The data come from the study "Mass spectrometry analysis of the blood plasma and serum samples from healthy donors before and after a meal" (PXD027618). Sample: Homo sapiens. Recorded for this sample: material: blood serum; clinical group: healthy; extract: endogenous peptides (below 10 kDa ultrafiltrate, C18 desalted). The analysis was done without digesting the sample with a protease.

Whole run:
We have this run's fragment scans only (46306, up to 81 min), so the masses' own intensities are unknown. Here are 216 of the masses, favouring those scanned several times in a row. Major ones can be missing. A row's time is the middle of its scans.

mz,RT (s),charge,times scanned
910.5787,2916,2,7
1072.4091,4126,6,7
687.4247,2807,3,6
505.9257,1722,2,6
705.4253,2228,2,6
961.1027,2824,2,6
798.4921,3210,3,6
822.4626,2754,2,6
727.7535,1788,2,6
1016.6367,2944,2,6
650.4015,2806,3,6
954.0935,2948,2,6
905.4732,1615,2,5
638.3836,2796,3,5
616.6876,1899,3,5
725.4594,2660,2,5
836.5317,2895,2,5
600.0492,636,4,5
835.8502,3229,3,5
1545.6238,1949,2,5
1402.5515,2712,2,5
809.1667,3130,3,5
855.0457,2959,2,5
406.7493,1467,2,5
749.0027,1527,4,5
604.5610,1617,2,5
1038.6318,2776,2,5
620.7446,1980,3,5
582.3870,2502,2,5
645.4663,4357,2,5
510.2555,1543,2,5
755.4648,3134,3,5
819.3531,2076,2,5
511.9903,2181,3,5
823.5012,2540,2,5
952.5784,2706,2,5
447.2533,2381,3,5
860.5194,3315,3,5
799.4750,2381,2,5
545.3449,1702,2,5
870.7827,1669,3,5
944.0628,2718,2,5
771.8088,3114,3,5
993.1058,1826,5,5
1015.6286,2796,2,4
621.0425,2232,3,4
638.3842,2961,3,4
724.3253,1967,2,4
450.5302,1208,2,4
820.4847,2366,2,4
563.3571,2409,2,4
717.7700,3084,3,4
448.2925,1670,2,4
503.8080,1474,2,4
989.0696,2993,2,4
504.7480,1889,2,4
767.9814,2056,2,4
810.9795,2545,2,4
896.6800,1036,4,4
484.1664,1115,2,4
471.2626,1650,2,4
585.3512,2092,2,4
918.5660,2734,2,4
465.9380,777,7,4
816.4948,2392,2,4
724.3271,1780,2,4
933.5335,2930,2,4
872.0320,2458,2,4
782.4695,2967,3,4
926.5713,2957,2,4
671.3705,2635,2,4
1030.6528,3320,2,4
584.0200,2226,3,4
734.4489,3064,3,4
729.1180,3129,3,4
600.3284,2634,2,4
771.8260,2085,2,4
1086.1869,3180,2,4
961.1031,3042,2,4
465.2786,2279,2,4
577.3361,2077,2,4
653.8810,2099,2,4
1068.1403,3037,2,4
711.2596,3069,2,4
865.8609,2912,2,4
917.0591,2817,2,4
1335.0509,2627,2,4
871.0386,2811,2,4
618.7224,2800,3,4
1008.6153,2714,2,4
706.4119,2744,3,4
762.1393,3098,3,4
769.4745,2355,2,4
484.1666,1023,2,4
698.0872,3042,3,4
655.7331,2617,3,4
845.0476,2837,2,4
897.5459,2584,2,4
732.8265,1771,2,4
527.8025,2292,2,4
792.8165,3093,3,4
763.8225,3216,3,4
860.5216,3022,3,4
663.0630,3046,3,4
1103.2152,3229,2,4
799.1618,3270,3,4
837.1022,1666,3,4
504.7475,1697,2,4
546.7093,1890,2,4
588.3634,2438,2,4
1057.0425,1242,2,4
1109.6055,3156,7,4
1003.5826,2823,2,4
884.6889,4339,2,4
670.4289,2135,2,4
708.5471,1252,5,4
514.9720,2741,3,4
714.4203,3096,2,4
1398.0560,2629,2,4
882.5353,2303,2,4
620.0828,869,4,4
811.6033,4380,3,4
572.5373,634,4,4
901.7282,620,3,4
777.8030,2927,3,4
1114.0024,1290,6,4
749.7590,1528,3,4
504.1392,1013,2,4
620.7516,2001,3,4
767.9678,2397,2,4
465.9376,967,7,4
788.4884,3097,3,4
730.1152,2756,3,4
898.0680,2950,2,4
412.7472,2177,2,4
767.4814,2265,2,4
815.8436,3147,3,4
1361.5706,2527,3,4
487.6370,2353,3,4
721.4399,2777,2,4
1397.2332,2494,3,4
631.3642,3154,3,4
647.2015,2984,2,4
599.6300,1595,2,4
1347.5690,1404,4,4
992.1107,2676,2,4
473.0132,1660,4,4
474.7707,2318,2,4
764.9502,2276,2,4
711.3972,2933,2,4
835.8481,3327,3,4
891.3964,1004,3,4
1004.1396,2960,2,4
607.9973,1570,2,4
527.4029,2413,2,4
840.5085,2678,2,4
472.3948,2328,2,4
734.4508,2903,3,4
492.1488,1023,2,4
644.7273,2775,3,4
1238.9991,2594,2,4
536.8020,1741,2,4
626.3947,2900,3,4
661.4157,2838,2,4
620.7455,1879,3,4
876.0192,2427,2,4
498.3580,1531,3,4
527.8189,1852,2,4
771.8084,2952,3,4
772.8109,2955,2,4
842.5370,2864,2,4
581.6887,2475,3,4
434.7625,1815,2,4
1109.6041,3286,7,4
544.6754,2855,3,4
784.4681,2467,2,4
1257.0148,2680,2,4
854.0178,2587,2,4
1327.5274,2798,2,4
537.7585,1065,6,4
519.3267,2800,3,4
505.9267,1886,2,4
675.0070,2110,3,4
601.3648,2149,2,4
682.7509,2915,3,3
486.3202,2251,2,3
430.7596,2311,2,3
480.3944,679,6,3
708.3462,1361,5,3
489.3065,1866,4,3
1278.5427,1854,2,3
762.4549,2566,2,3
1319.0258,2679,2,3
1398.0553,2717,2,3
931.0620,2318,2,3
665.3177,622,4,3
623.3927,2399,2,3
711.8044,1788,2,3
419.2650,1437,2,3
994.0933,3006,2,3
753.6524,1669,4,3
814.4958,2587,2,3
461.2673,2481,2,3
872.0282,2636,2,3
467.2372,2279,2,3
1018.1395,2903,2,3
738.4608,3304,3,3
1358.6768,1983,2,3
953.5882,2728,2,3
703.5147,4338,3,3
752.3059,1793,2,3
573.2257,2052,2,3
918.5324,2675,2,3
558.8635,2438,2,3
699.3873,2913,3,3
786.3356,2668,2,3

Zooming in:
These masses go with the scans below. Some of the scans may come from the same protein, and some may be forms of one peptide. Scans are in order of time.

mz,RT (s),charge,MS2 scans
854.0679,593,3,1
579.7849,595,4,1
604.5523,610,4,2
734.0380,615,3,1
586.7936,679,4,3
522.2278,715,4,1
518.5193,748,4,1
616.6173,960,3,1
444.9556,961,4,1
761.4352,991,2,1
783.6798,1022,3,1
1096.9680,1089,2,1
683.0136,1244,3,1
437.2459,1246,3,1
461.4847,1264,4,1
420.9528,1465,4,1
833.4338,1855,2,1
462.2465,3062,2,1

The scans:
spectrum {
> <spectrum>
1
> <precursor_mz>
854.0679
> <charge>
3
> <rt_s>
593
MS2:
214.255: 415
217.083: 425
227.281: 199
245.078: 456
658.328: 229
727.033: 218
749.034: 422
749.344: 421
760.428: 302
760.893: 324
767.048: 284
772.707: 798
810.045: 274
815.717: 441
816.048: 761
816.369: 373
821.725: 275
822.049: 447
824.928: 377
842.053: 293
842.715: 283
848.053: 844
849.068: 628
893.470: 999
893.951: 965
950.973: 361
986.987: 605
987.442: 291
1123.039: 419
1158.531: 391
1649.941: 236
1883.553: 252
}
Suggested sequence: DEAGSEADHEGTHSTKRGHAKSRP
Match probability: 90%
Protein: Fibrinogen alpha chain (FGA, P02671)
What each peak is: 217.083 a(2); 245.078 b(2); 749.034 y(21) 3+; 760.428 y(14) 2+; 772.707 y(22) 3+; 815.717 y(23) 3+; 816.048 y(23) 3+ isotope; 816.369 y(23) 3+ 2nd isotope; 824.928 y(15) 2+; 848.053 precursor-H2O 3+; 893.470 y(16) 2+; 950.973 y(17) 2+; 1123.039 y(21) 2+; 1158.531 y(22) 2+

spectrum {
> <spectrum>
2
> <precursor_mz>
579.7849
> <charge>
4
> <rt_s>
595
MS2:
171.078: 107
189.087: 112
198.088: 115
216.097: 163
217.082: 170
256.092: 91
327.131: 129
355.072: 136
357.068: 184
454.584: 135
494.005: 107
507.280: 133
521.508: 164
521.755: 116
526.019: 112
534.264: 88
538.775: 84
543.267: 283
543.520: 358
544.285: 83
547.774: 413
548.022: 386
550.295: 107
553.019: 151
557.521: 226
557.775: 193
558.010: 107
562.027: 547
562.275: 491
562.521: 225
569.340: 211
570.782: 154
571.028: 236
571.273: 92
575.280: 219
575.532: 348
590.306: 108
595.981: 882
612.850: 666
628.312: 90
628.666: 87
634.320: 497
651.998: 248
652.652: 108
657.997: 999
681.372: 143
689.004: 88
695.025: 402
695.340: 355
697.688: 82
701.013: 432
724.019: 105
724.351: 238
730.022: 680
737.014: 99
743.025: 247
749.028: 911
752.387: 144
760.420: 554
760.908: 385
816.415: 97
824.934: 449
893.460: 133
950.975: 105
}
Against scan 1, the neutral mass is about 244.07 Da lighter. Recurring here: scan 1's y(14) 2+, y(15) 2+, y(16) 2+, y(17) 2+ and y(21) 3+.
Suggested sequence: AGSEADHEGTHSTKRGHAKSRP
Match probability: 99%
Protein: Fibrinogen alpha chain (FGA, P02671)
What each peak is: 171.078 internal-ST-H2O; 189.087 internal-ST; 198.088 b(3)-H2O; 216.097 b(3); 217.082 internal-SE; 327.131 b(4)-H2O; 454.584 y(12) 3+; 507.280 y(14) 3+; 526.019 y(19) 4+; 547.774 y(20) 4+; 548.022 y(20) 4+ isotope; 550.295 y(15) 3+; 562.027 y(21) 4+; 562.275 y(21) 4+ isotope; 562.521 y(21) 4+ 2nd isotope; 569.340 y(10) 2+; 575.280 precursor-H2O 4+; 575.532 precursor-NH3 4+; 595.981 y(16) 3+; 612.850 y(11) 2+; 634.320 y(17) 3+; 657.997 y(18) 3+; 681.372 y(12) 2+; 701.013 y(19) 3+; 730.022 y(20) 3+; 749.028 y(21) 3+; 760.420 y(14) 2+; 816.415 y(15)-NH3 2+; 824.934 y(15) 2+; 893.460 y(16) 2+; 950.975 y(17) 2+

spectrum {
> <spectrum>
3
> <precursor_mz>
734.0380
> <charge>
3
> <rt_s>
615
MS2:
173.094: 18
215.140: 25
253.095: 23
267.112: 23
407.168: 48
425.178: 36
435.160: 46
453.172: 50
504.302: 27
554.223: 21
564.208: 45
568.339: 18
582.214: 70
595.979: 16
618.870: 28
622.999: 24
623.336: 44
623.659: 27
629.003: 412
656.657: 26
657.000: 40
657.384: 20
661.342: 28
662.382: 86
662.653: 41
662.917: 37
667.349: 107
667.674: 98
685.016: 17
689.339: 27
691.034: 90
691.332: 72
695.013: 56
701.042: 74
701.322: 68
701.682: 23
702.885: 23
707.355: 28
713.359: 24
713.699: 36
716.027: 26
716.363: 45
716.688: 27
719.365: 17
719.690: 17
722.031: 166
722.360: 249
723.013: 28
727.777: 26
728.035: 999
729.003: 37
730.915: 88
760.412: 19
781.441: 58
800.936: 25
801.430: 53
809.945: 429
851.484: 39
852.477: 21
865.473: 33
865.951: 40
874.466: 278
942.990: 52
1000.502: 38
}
Suggested sequence: EADHEGTHSTKRGHAKSRPV
Match probability: 99%
Protein: Fibrinogen alpha chain (FGA, P02671)
What each peak is: 173.094 a(2); 215.140 y(2); 253.095 internal-DH; 267.112 internal-HE; 425.178 a(4); 435.160 b(4)-H2O; 453.172 b(4); 504.302 y(9) 2+; 554.223 a(5); 564.208 b(5)-H2O; 568.339 y(10) 2+; 582.214 b(5); 618.870 y(11) 2+; 629.003 y(17) 3+; 657.384 y(6); 662.382 y(12) 2+; 667.349 y(18) 3+; 667.674 y(18) 3+ isotope; 728.035 precursor-H2O 3+; 730.915 y(13) 2+; 781.441 y(14) 2+; 800.936 y(15)-H2O 2+; 801.430 y(15)-NH3 2+; 809.945 y(15) 2+; 851.484 y(8); 852.477 y(8) isotope; 865.473 y(16)-H2O 2+; 865.951 y(16)-NH3 2+; 874.466 y(16) 2+; 942.990 y(17) 2+; 1000.502 y(18) 2+

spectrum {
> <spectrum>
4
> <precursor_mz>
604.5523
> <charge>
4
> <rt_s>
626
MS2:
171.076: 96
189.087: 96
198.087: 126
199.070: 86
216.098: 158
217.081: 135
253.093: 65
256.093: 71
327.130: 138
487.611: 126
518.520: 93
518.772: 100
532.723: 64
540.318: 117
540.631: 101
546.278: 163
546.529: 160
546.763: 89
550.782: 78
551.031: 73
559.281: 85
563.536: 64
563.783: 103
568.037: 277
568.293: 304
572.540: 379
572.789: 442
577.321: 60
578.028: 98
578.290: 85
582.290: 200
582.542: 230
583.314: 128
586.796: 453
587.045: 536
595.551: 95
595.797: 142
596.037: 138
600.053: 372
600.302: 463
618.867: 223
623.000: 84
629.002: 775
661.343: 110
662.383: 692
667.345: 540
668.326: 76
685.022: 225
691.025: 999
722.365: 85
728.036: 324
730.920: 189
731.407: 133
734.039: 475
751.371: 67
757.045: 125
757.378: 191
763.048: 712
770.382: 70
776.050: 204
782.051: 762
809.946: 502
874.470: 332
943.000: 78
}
Against scan 2, the neutral mass is about 99.07 Da heavier. Shared peaks include that scan's b(3). Shifted by that mass, divided by the ion's charge: scan 2's y(10) 2+ to 618.867 (y(11) 2+ here), y(11) 2+ to 662.383 (y(12) 2+ here), y(12) 2+ to 730.920 (y(13) 2+ here), y(12) 3+ to 487.611 (y(13) 3+ here), y(14) 2+ to 809.946 (y(15) 2+ here).
Suggested sequence: AGSEADHEGTHSTKRGHAKSRPV
Match probability: 99%
Protein: Fibrinogen alpha chain (FGA, P02671)
What each peak is: 171.076 internal-ST-H2O; 189.087 internal-ST; 198.087 b(3)-H2O; 199.070 internal-SE-H2O; 216.098 b(3); 217.081 internal-SE; 253.093 internal-DH; 327.130 b(4)-H2O; 487.611 y(13) 3+; 550.782 y(20) 4+; 551.031 y(20) 4+ isotope; 572.540 y(21) 4+; 572.789 y(21) 4+ isotope; 583.314 y(16) 3+; 586.796 y(22) 4+; 587.045 y(22) 4+ isotope; 600.053 precursor-H2O 4+; 600.302 precursor-NH3 4+; 618.867 y(11) 2+; 629.002 y(17) 3+; 662.383 y(12) 2+; 667.345 y(18) 3+; 691.025 y(19) 3+; 730.920 y(13) 2+; 734.039 y(20) 3+; 763.048 y(21) 3+; 782.051 y(22) 3+; 809.946 y(15) 2+; 874.470 y(16) 2+; 943.000 y(17) 2+

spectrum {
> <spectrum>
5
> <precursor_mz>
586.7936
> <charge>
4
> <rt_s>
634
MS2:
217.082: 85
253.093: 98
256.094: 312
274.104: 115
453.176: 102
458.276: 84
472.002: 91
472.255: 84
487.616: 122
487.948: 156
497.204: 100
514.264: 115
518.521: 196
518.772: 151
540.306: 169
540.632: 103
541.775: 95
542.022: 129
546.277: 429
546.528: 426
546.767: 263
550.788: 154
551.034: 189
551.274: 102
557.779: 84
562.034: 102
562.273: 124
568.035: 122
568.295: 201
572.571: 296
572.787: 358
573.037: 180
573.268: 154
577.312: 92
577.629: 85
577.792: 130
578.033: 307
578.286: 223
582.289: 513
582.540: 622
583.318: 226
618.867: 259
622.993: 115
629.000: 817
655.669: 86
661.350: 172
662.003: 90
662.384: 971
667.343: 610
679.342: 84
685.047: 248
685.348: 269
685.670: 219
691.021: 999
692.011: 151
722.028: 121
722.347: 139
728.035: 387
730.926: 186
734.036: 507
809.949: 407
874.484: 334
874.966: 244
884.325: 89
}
Compared with scan 4, the neutral mass is about 71.03 Da lighter. Recurring here: that scan's y(15) 2+, y(16) 2+, y(16) 3+, y(17) 3+, y(18) 3+, y(19) 3+, y(20) 3+ and y(20) 4+.
Suggested sequence: GSEADHEGTHSTKRGHAKSRPV
Match probability: 90%
Protein: Fibrinogen alpha chain (FGA, P02671)
What each peak is: 217.082 internal-SE; 253.093 internal-DH; 256.094 b(3)-H2O; 274.104 b(3); 453.176 internal-EADH; 458.276 y(4); 487.616 y(13) 3+; 487.948 y(13) 3+ isotope; 518.521 y(19) 4+; 518.772 y(19) 4+ isotope; 540.306 y(15) 3+; 540.632 y(15) 3+ isotope; 550.788 y(20) 4+; 551.034 y(20) 4+ isotope; 582.289 precursor-H2O 4+; 582.540 precursor-NH3 4+; 583.318 y(16) 3+; 618.867 y(11) 2+; 629.000 y(17) 3+; 662.384 y(12) 2+; 667.343 y(18) 3+; 691.021 y(19) 3+; 730.926 y(13) 2+; 734.036 y(20) 3+; 809.949 y(15) 2+; 874.484 y(16) 2+; 884.325 b(9)

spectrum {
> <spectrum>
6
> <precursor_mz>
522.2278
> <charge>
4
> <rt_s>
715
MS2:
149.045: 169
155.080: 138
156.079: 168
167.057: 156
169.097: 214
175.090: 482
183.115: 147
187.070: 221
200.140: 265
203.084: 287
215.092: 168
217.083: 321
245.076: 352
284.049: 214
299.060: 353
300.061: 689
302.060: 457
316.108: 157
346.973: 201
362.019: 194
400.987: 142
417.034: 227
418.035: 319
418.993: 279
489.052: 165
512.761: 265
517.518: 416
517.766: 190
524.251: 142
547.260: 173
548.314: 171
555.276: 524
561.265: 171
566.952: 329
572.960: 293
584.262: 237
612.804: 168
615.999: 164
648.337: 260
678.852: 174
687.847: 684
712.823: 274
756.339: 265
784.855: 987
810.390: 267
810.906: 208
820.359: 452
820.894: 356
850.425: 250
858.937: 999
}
Suggested sequence: MADEAGSEADHEGTHSTKRG
Match probability: 90%
Protein: Fibrinogen alpha chain (FGA, P02671)
What each peak is: 175.090 a(2); 203.084 b(2); 316.108 internal-ADE; 547.260 y(16) 3+; 548.314 y(5); 555.276 y(10) 2+; 612.804 y(11) 2+; 712.823 y(13) 2+; 756.339 y(14) 2+; 784.855 y(15) 2+; 820.359 y(16) 2+

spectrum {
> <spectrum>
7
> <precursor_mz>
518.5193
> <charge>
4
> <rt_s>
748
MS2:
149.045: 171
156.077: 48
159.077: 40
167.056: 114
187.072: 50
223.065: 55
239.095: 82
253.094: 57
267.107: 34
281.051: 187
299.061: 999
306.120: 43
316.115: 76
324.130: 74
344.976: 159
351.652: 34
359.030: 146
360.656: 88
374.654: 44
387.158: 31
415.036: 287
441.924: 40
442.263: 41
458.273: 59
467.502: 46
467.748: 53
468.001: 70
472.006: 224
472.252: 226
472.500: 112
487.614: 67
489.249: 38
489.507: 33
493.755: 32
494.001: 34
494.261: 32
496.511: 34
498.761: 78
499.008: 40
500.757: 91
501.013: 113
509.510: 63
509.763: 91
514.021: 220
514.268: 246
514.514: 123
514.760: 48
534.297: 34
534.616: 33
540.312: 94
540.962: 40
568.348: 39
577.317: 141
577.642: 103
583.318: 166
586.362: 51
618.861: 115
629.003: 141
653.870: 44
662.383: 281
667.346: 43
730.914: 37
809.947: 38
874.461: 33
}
Against scan 3, this peptide measures about 129.04 Da lighter. Recurring here: that scan's y(10) 2+, y(11) 2+, y(12) 2+, y(13) 2+, y(15) 2+, y(16) 2+, y(17) 3+ and y(18) 3+. Moved by the same mass: scan 3's b(4) to 324.130 (b(3) here).
Suggested sequence: ADHEGTHSTKRGHAKSRPV
Match probability: 99%
Protein: Fibrinogen alpha chain (FGA, P02671)
What each peak is: 159.077 a(2); 187.072 b(2); 306.120 b(6) 2+; 324.130 b(3); 374.654 b(7) 2+; 441.924 y(12) 3+; 442.263 y(12) 3+ isotope; 458.273 y(4); 472.006 y(17) 4+; 472.252 y(17) 4+ isotope; 472.500 y(17) 4+ 2nd isotope; 487.614 y(13) 3+; 500.757 y(18) 4+; 501.013 y(18) 4+ isotope; 514.021 precursor-H2O 4+; 514.268 precursor-NH3 4+; 514.514 precursor-NH3 4+ isotope; 514.760 precursor-NH3 4+ 2nd isotope; 540.312 y(15) 3+; 568.348 y(10) 2+; 583.318 y(16) 3+; 586.362 y(5); 618.861 y(11) 2+; 629.003 y(17) 3+; 653.870 y(12)-NH3 2+; 662.383 y(12) 2+; 667.346 y(18) 3+; 730.914 y(13) 2+; 809.947 y(15) 2+; 874.461 y(16) 2+

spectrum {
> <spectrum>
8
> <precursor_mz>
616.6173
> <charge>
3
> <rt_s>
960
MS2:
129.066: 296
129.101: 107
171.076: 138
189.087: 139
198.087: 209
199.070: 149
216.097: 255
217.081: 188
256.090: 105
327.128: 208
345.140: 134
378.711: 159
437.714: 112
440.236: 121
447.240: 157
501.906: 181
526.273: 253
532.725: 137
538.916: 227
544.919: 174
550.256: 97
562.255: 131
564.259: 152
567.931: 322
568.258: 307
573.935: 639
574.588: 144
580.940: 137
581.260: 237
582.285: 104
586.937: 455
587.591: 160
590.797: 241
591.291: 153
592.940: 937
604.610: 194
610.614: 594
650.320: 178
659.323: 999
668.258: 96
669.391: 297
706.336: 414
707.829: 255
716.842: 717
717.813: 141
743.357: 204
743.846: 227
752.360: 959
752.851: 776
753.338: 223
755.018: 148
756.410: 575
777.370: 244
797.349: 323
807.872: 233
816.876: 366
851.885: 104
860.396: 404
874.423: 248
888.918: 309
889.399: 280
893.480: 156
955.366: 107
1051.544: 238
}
Against scan 2, the neutral mass is about 468.28 Da lighter. Shared peaks include scan 2's b(3). Shifted by that mass, divided by the ion's charge: scan 2's y(11) 2+ to 378.711 (y(7) 2+ here), y(12) 2+ to 447.240 (y(8) 2+ here), y(14) 2+ to 526.273 (y(10) 2+ here), y(15) 2+ to 590.797 (y(11) 2+ here), y(16) 2+ to 659.323 (y(12) 2+ here).
Suggested sequence: AGSEADHEGTHSTKRGHA
Match probability: 99%
Protein: Fibrinogen alpha chain (FGA, P02671)
What each peak is: 129.066 b(2); 171.076 internal-ST-H2O; 189.087 internal-ST; 198.087 b(3)-H2O; 199.070 internal-SE-H2O; 216.097 b(3); 217.081 internal-SE; 327.128 b(4)-H2O; 345.140 b(4); 378.711 y(7) 2+; 440.236 y(4); 447.240 y(8) 2+; 526.273 y(10) 2+; 544.919 y(15) 3+; 573.935 y(16) 3+; 582.285 y(11)-NH3 2+; 590.797 y(11) 2+; 591.291 y(11) 2+ isotope; 592.940 y(17) 3+; 610.614 precursor-H2O 3+; 650.320 y(12)-H2O 2+; 659.323 y(12) 2+; 668.258 b(7); 669.391 y(6); 707.829 y(13)-H2O 2+; 716.842 y(13) 2+; 743.357 y(14)-H2O 2+; 743.846 y(14)-NH3 2+; 752.360 y(14) 2+; 752.851 y(14) 2+ isotope; 756.410 y(7); 807.872 y(15)-H2O 2+; 816.876 y(15) 2+; 851.885 y(16)-NH3 2+; 860.396 y(16) 2+; 888.918 y(17) 2+; 893.480 y(8); 955.366 b(10); 1051.544 y(10)

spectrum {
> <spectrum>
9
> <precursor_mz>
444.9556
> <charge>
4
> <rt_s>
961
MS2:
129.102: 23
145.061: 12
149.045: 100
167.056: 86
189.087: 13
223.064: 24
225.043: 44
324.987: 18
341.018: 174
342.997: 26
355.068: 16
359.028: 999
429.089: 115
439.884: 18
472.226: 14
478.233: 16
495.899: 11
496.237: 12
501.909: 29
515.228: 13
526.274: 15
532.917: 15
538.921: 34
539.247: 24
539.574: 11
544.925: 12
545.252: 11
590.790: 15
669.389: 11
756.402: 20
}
Relative to scan 8, this peptide measures about 71.04 Da lighter. The peaks in common include that scan's y(6), y(7), y(10) 2+, y(11) 2+ and y(15) 3+. Shifted by that mass: scan 8's b(3) to 145.061 (b(2) here).
Suggested sequence: GSEADHEGTHSTKRGHA
Match probability: 90%
Protein: Fibrinogen alpha chain (FGA, P02671)
What each peak is: 145.061 b(2); 439.884 y(12) 3+; 478.233 y(13) 3+; 501.909 y(14) 3+; 526.274 y(10) 2+; 544.925 y(15) 3+; 545.252 y(15) 3+ isotope; 590.790 y(11) 2+; 669.389 y(6); 756.402 y(7)

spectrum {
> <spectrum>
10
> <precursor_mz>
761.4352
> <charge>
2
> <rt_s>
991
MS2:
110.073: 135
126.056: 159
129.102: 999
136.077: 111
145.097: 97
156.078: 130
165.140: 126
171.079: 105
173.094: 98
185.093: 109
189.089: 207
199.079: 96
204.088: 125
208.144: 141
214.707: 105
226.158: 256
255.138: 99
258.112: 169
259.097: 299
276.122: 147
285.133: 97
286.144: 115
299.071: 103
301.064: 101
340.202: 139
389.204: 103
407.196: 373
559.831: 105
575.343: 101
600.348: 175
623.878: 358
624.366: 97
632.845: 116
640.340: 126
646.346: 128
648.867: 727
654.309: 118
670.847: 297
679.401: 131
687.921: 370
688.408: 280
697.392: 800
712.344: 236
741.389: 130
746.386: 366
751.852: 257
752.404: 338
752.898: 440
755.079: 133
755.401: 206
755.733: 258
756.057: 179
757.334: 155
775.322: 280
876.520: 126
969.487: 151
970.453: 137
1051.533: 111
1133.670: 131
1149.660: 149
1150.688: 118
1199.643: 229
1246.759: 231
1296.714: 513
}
Suggested sequence: KPPPQKSLKELQE
Match probability: 95%
Protein: Rho GDP-dissociation inhibitor 2 (ARHGDIB, P52566)
What each peak is: 208.144 b(2)-H2O; 226.158 b(2); 258.112 y(2)-H2O; 259.097 y(2)-NH3; 276.122 y(2); 389.204 y(3); 600.348 y(10) 2+; 623.878 b(11) 2+; 640.340 y(11)-NH3 2+; 646.346 y(5); 648.867 y(11) 2+; 679.401 b(12)-NH3 2+; 687.921 b(12) 2+; 688.408 y(12)-H2O 2+; 697.392 y(12) 2+; 752.898 precursor-NH3 2+; 876.520 b(8); 1133.670 b(10); 1199.643 y(10); 1246.759 b(11); 1296.714 y(11)

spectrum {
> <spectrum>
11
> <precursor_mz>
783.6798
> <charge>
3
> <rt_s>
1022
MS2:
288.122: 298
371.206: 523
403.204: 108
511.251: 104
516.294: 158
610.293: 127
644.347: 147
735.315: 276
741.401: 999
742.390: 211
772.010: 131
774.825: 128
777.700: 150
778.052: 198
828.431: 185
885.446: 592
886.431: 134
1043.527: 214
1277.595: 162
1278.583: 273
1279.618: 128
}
Suggested sequence: GMKDDKEEEEDGTGSPQLNNR
Match probability: 90%
Protein: Beta-arrestin-1 (ARRB1, P49407)
What each peak is: 371.206 y(6) 2+; 403.204 y(3); 516.294 y(4); 644.347 y(5); 741.401 y(6); 828.431 y(7); 885.446 y(8); 1043.527 y(10)

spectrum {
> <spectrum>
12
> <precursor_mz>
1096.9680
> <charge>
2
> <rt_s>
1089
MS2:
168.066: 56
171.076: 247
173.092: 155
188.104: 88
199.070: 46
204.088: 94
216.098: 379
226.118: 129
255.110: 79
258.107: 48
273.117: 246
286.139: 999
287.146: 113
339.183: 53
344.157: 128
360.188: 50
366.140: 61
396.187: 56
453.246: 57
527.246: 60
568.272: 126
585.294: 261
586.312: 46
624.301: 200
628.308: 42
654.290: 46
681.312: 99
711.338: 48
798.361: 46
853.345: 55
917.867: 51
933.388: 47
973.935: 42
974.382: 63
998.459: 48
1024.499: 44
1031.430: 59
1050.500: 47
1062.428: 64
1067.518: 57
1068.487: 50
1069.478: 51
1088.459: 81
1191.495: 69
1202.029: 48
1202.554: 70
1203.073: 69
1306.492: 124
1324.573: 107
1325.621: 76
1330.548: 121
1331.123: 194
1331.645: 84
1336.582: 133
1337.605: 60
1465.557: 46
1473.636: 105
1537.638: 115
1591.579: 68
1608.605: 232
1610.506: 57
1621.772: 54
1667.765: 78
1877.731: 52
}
Suggested sequence: GMKDDKEEEEDGTGSPQLNN
Match probability: 90%
Protein: Beta-arrestin-1 (ARRB1, P49407)
What each peak is: 360.188 y(3); 568.272 y(5)-NH3; 585.294 y(5); 711.338 y(7)-H2O; 853.345 b(16) 2+; 933.388 b(8); 973.935 b(18) 2+; 1062.428 b(9); 1068.487 y(19) 2+; 1088.459 precursor-NH3 2+; 1191.495 b(10); 1306.492 b(11); 1591.579 b(15)-NH3; 1608.605 b(15)

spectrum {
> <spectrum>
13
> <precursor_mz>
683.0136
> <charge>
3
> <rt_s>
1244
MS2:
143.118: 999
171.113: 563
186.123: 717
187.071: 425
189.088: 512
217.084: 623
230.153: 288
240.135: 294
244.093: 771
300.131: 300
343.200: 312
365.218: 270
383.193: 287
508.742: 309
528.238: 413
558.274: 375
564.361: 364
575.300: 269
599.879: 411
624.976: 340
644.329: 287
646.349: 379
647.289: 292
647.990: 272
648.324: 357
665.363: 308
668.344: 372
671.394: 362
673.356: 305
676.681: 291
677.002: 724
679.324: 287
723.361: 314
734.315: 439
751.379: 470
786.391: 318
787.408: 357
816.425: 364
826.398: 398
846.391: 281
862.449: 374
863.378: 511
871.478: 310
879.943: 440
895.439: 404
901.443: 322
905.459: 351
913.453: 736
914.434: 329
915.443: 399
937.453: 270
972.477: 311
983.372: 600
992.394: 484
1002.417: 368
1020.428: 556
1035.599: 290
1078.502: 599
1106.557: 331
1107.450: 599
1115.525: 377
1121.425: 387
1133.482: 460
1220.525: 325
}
Suggested sequence: GLMDGKGGGKDVSAQATGKNVG
Match probability: 90%
Protein: Alanine--tRNA ligase, cytoplasmic (AARS1, P49588)
What each peak is: 143.118 a(2); 171.113 b(2); 343.200 internal-KDV; 508.742 b(11) 2+; 558.274 b(12) 2+; 575.300 y(6); 646.349 y(7); 677.002 precursor-H2O 3+; 723.361 y(16) 2+; 787.408 b(17) 2+; 879.943 b(19) 2+; 901.443 b(10); 914.434 y(10)-H2O; 915.443 y(10)-NH3; 1115.525 b(12)

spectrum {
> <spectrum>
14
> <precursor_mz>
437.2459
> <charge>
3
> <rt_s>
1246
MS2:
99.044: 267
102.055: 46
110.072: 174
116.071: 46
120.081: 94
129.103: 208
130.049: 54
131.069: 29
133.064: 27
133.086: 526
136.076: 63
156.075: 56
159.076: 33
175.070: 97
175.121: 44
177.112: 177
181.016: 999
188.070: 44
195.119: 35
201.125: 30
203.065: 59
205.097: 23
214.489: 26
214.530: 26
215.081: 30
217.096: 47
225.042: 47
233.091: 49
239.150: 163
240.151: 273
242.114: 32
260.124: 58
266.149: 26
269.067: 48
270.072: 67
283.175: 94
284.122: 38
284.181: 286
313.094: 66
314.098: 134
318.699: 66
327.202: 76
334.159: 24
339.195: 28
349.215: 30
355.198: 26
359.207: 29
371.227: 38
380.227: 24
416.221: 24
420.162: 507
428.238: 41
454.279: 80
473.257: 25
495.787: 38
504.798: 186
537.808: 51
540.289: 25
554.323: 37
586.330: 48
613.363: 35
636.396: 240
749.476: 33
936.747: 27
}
Suggested sequence: DSVTGTLPKVHR
Match probability: 99%
Protein: Plasma kallikrein (KLKB1, P03952)
What each peak is: 110.072 imm(H); 175.070 a(2); 175.121 y(1); 203.065 b(2); 284.122 b(3)-H2O; 318.699 y(5) 2+; 454.279 y(8) 2+; 495.787 y(9)-H2O 2+; 504.798 y(9) 2+; 554.323 y(10) 2+; 636.396 y(5); 749.476 y(6)

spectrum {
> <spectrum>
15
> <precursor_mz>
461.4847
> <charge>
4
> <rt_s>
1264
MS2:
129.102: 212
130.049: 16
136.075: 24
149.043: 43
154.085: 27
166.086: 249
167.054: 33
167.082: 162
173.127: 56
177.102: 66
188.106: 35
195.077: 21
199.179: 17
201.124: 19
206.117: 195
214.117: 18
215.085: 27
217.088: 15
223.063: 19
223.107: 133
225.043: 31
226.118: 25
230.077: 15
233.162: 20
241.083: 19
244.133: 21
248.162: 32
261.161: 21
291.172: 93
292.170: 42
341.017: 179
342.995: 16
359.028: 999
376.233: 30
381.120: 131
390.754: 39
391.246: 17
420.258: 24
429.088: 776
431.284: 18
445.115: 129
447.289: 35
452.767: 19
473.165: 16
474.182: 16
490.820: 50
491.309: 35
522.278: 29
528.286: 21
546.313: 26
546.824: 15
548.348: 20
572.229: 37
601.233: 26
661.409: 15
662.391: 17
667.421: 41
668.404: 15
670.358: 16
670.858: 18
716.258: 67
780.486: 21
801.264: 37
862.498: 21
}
Suggested sequence: EMDKDDESLIKYKKT
Match probability: 90%
Protein: Rho GDP-dissociation inhibitor 2 (ARHGDIB, P52566)
What each peak is: 136.075 imm(Y); 248.162 y(2); 261.161 y(4)-H2O 2+; 390.754 y(6) 2+; 447.289 y(7) 2+; 490.820 y(8) 2+; 522.278 y(4)-NH3; 528.286 y(13) 3+; 546.313 y(9)-H2O 2+; 546.824 y(9)-NH3 2+; 601.233 b(5)-H2O; 667.421 y(5); 670.358 y(11) 2+; 670.858 y(11) 2+ isotope; 716.258 b(6)-H2O; 780.486 y(6)

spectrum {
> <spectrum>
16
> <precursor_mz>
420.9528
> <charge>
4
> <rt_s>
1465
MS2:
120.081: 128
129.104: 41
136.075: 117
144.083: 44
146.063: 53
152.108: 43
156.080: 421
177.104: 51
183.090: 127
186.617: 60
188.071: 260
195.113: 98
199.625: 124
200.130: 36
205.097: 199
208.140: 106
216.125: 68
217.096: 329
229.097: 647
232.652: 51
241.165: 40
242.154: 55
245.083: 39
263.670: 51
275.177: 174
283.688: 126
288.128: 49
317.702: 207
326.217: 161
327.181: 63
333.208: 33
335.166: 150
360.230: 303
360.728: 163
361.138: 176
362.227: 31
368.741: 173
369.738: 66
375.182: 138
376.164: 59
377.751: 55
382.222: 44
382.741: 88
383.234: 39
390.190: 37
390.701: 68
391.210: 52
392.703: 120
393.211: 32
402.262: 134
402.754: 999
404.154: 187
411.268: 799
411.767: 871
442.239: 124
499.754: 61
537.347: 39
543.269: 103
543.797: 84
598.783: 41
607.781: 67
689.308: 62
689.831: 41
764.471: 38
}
Suggested sequence: VGFYESDVMGRGHAR
Match probability: 90%
Protein: Alpha-2-macroglobulin (A2M, P01023)
What each peak is: 120.081 imm(F); 129.104 a(2); 136.075 imm(Y); 327.181 y(6) 2+; 392.703 y(7) 2+; 393.211 y(7) 2+ isotope; 442.239 y(8) 2+; 499.754 y(9) 2+; 543.269 y(10) 2+; 598.783 y(11)-H2O 2+; 607.781 y(11) 2+; 689.308 y(12) 2+

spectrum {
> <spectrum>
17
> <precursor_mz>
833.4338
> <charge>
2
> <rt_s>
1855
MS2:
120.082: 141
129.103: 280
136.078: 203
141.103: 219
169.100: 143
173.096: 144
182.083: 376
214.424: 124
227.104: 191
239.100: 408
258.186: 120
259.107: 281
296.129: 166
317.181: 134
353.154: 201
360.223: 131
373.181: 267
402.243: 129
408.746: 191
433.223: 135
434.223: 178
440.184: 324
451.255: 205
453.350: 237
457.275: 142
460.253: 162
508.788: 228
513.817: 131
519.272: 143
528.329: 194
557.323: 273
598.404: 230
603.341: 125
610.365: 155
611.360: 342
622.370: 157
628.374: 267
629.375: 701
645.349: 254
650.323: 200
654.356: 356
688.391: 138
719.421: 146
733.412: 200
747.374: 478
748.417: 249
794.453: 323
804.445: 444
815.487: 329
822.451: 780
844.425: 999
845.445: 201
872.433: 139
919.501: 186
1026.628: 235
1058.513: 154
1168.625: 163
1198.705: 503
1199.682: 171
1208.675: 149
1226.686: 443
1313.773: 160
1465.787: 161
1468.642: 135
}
Suggested sequence: EAPSLRPAPPPISGGGY
Match probability: 99%
Protein: Fibrinogen beta chain (FGB, P02675)
What each peak is: 136.078 imm(Y); 141.103 internal-AP-CO; 169.100 internal-AP; 173.096 a(2); 182.083 y(1); 239.100 y(2); 259.107 internal-SGGG; 296.129 y(3); 353.154 y(4); 440.184 y(5); 451.255 b(9)-H2O 2+; 460.253 b(9) 2+; 508.788 b(10) 2+; 557.323 b(11) 2+; 622.370 internal-PSLRPA; 650.323 y(7); 654.356 b(6); 733.412 y(15) 2+; 747.374 y(8); 794.453 a(8); 804.445 b(8)-H2O; 822.451 b(8); 844.425 y(9); 919.501 b(9); 1168.625 y(12); 1198.705 a(12); 1208.675 b(12)-H2O; 1226.686 b(12); 1313.773 b(13); 1465.787 y(15)

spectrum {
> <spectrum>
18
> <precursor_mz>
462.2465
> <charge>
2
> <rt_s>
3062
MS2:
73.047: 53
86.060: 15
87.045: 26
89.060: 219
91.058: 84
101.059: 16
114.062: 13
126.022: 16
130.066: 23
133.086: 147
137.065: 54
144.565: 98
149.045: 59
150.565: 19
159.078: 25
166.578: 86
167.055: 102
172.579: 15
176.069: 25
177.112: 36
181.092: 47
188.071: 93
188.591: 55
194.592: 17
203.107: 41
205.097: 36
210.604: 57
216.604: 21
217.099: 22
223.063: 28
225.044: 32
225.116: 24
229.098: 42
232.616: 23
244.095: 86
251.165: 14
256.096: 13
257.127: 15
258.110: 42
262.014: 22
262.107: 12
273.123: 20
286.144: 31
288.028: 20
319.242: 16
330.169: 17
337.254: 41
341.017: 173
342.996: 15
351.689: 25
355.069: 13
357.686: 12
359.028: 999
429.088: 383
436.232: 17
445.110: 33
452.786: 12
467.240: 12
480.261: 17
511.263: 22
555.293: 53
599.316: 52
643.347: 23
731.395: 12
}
Suggested sequence: no peptide assigned

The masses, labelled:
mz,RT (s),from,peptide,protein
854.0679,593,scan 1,DEAGSEADHEGTHSTKRGHAKSRP,FGA
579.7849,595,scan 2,AGSEADHEGTHSTKRGHAKSRP,FGA
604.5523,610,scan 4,AGSEADHEGTHSTKRGHAKSRPV,FGA
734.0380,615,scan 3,EADHEGTHSTKRGHAKSRPV,FGA
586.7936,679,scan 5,GSEADHEGTHSTKRGHAKSRPV,FGA
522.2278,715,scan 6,MADEAGSEADHEGTHSTKRG,FGA
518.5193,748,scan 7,ADHEGTHSTKRGHAKSRPV,FGA
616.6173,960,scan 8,AGSEADHEGTHSTKRGHA,FGA
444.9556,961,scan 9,GSEADHEGTHSTKRGHA,FGA
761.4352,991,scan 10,KPPPQKSLKELQE,ARHGDIB
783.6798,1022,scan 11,GMKDDKEEEEDGTGSPQLNNR,ARRB1
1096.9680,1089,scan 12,GMKDDKEEEEDGTGSPQLNN,ARRB1
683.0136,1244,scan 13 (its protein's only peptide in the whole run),GLMDGKGGGKDVSAQATGKNVG,AARS1 (rests on one peptide)
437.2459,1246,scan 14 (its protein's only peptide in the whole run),DSVTGTLPKVHR,KLKB1 (rests on one peptide)
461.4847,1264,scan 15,EMDKDDESLIKYKKT,ARHGDIB
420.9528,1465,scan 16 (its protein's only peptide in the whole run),VGFYESDVMGRGHAR,A2M (rests on one peptide)
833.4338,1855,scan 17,EAPSLRPAPPPISGGGY,FGB
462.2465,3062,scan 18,no label,-

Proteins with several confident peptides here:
- Scans 1, 2, 3, 4, 5, 6, 7, 8 and 9: 9 peptides of Fibrinogen alpha chain (FGA, P02671). These scans cover residues 603-629 of its 866 residues.
- Scans 10 and 15: 2 peptides of Rho GDP-dissociation inhibitor 2 (ARHGDIB, P52566). These scans cover residues 25-51 of its 201 residues.
- Scans 11 and 12: 2 peptides of Beta-arrestin-1 (ARRB1, P49407). These scans cover residues 398-418 of its 418 residues.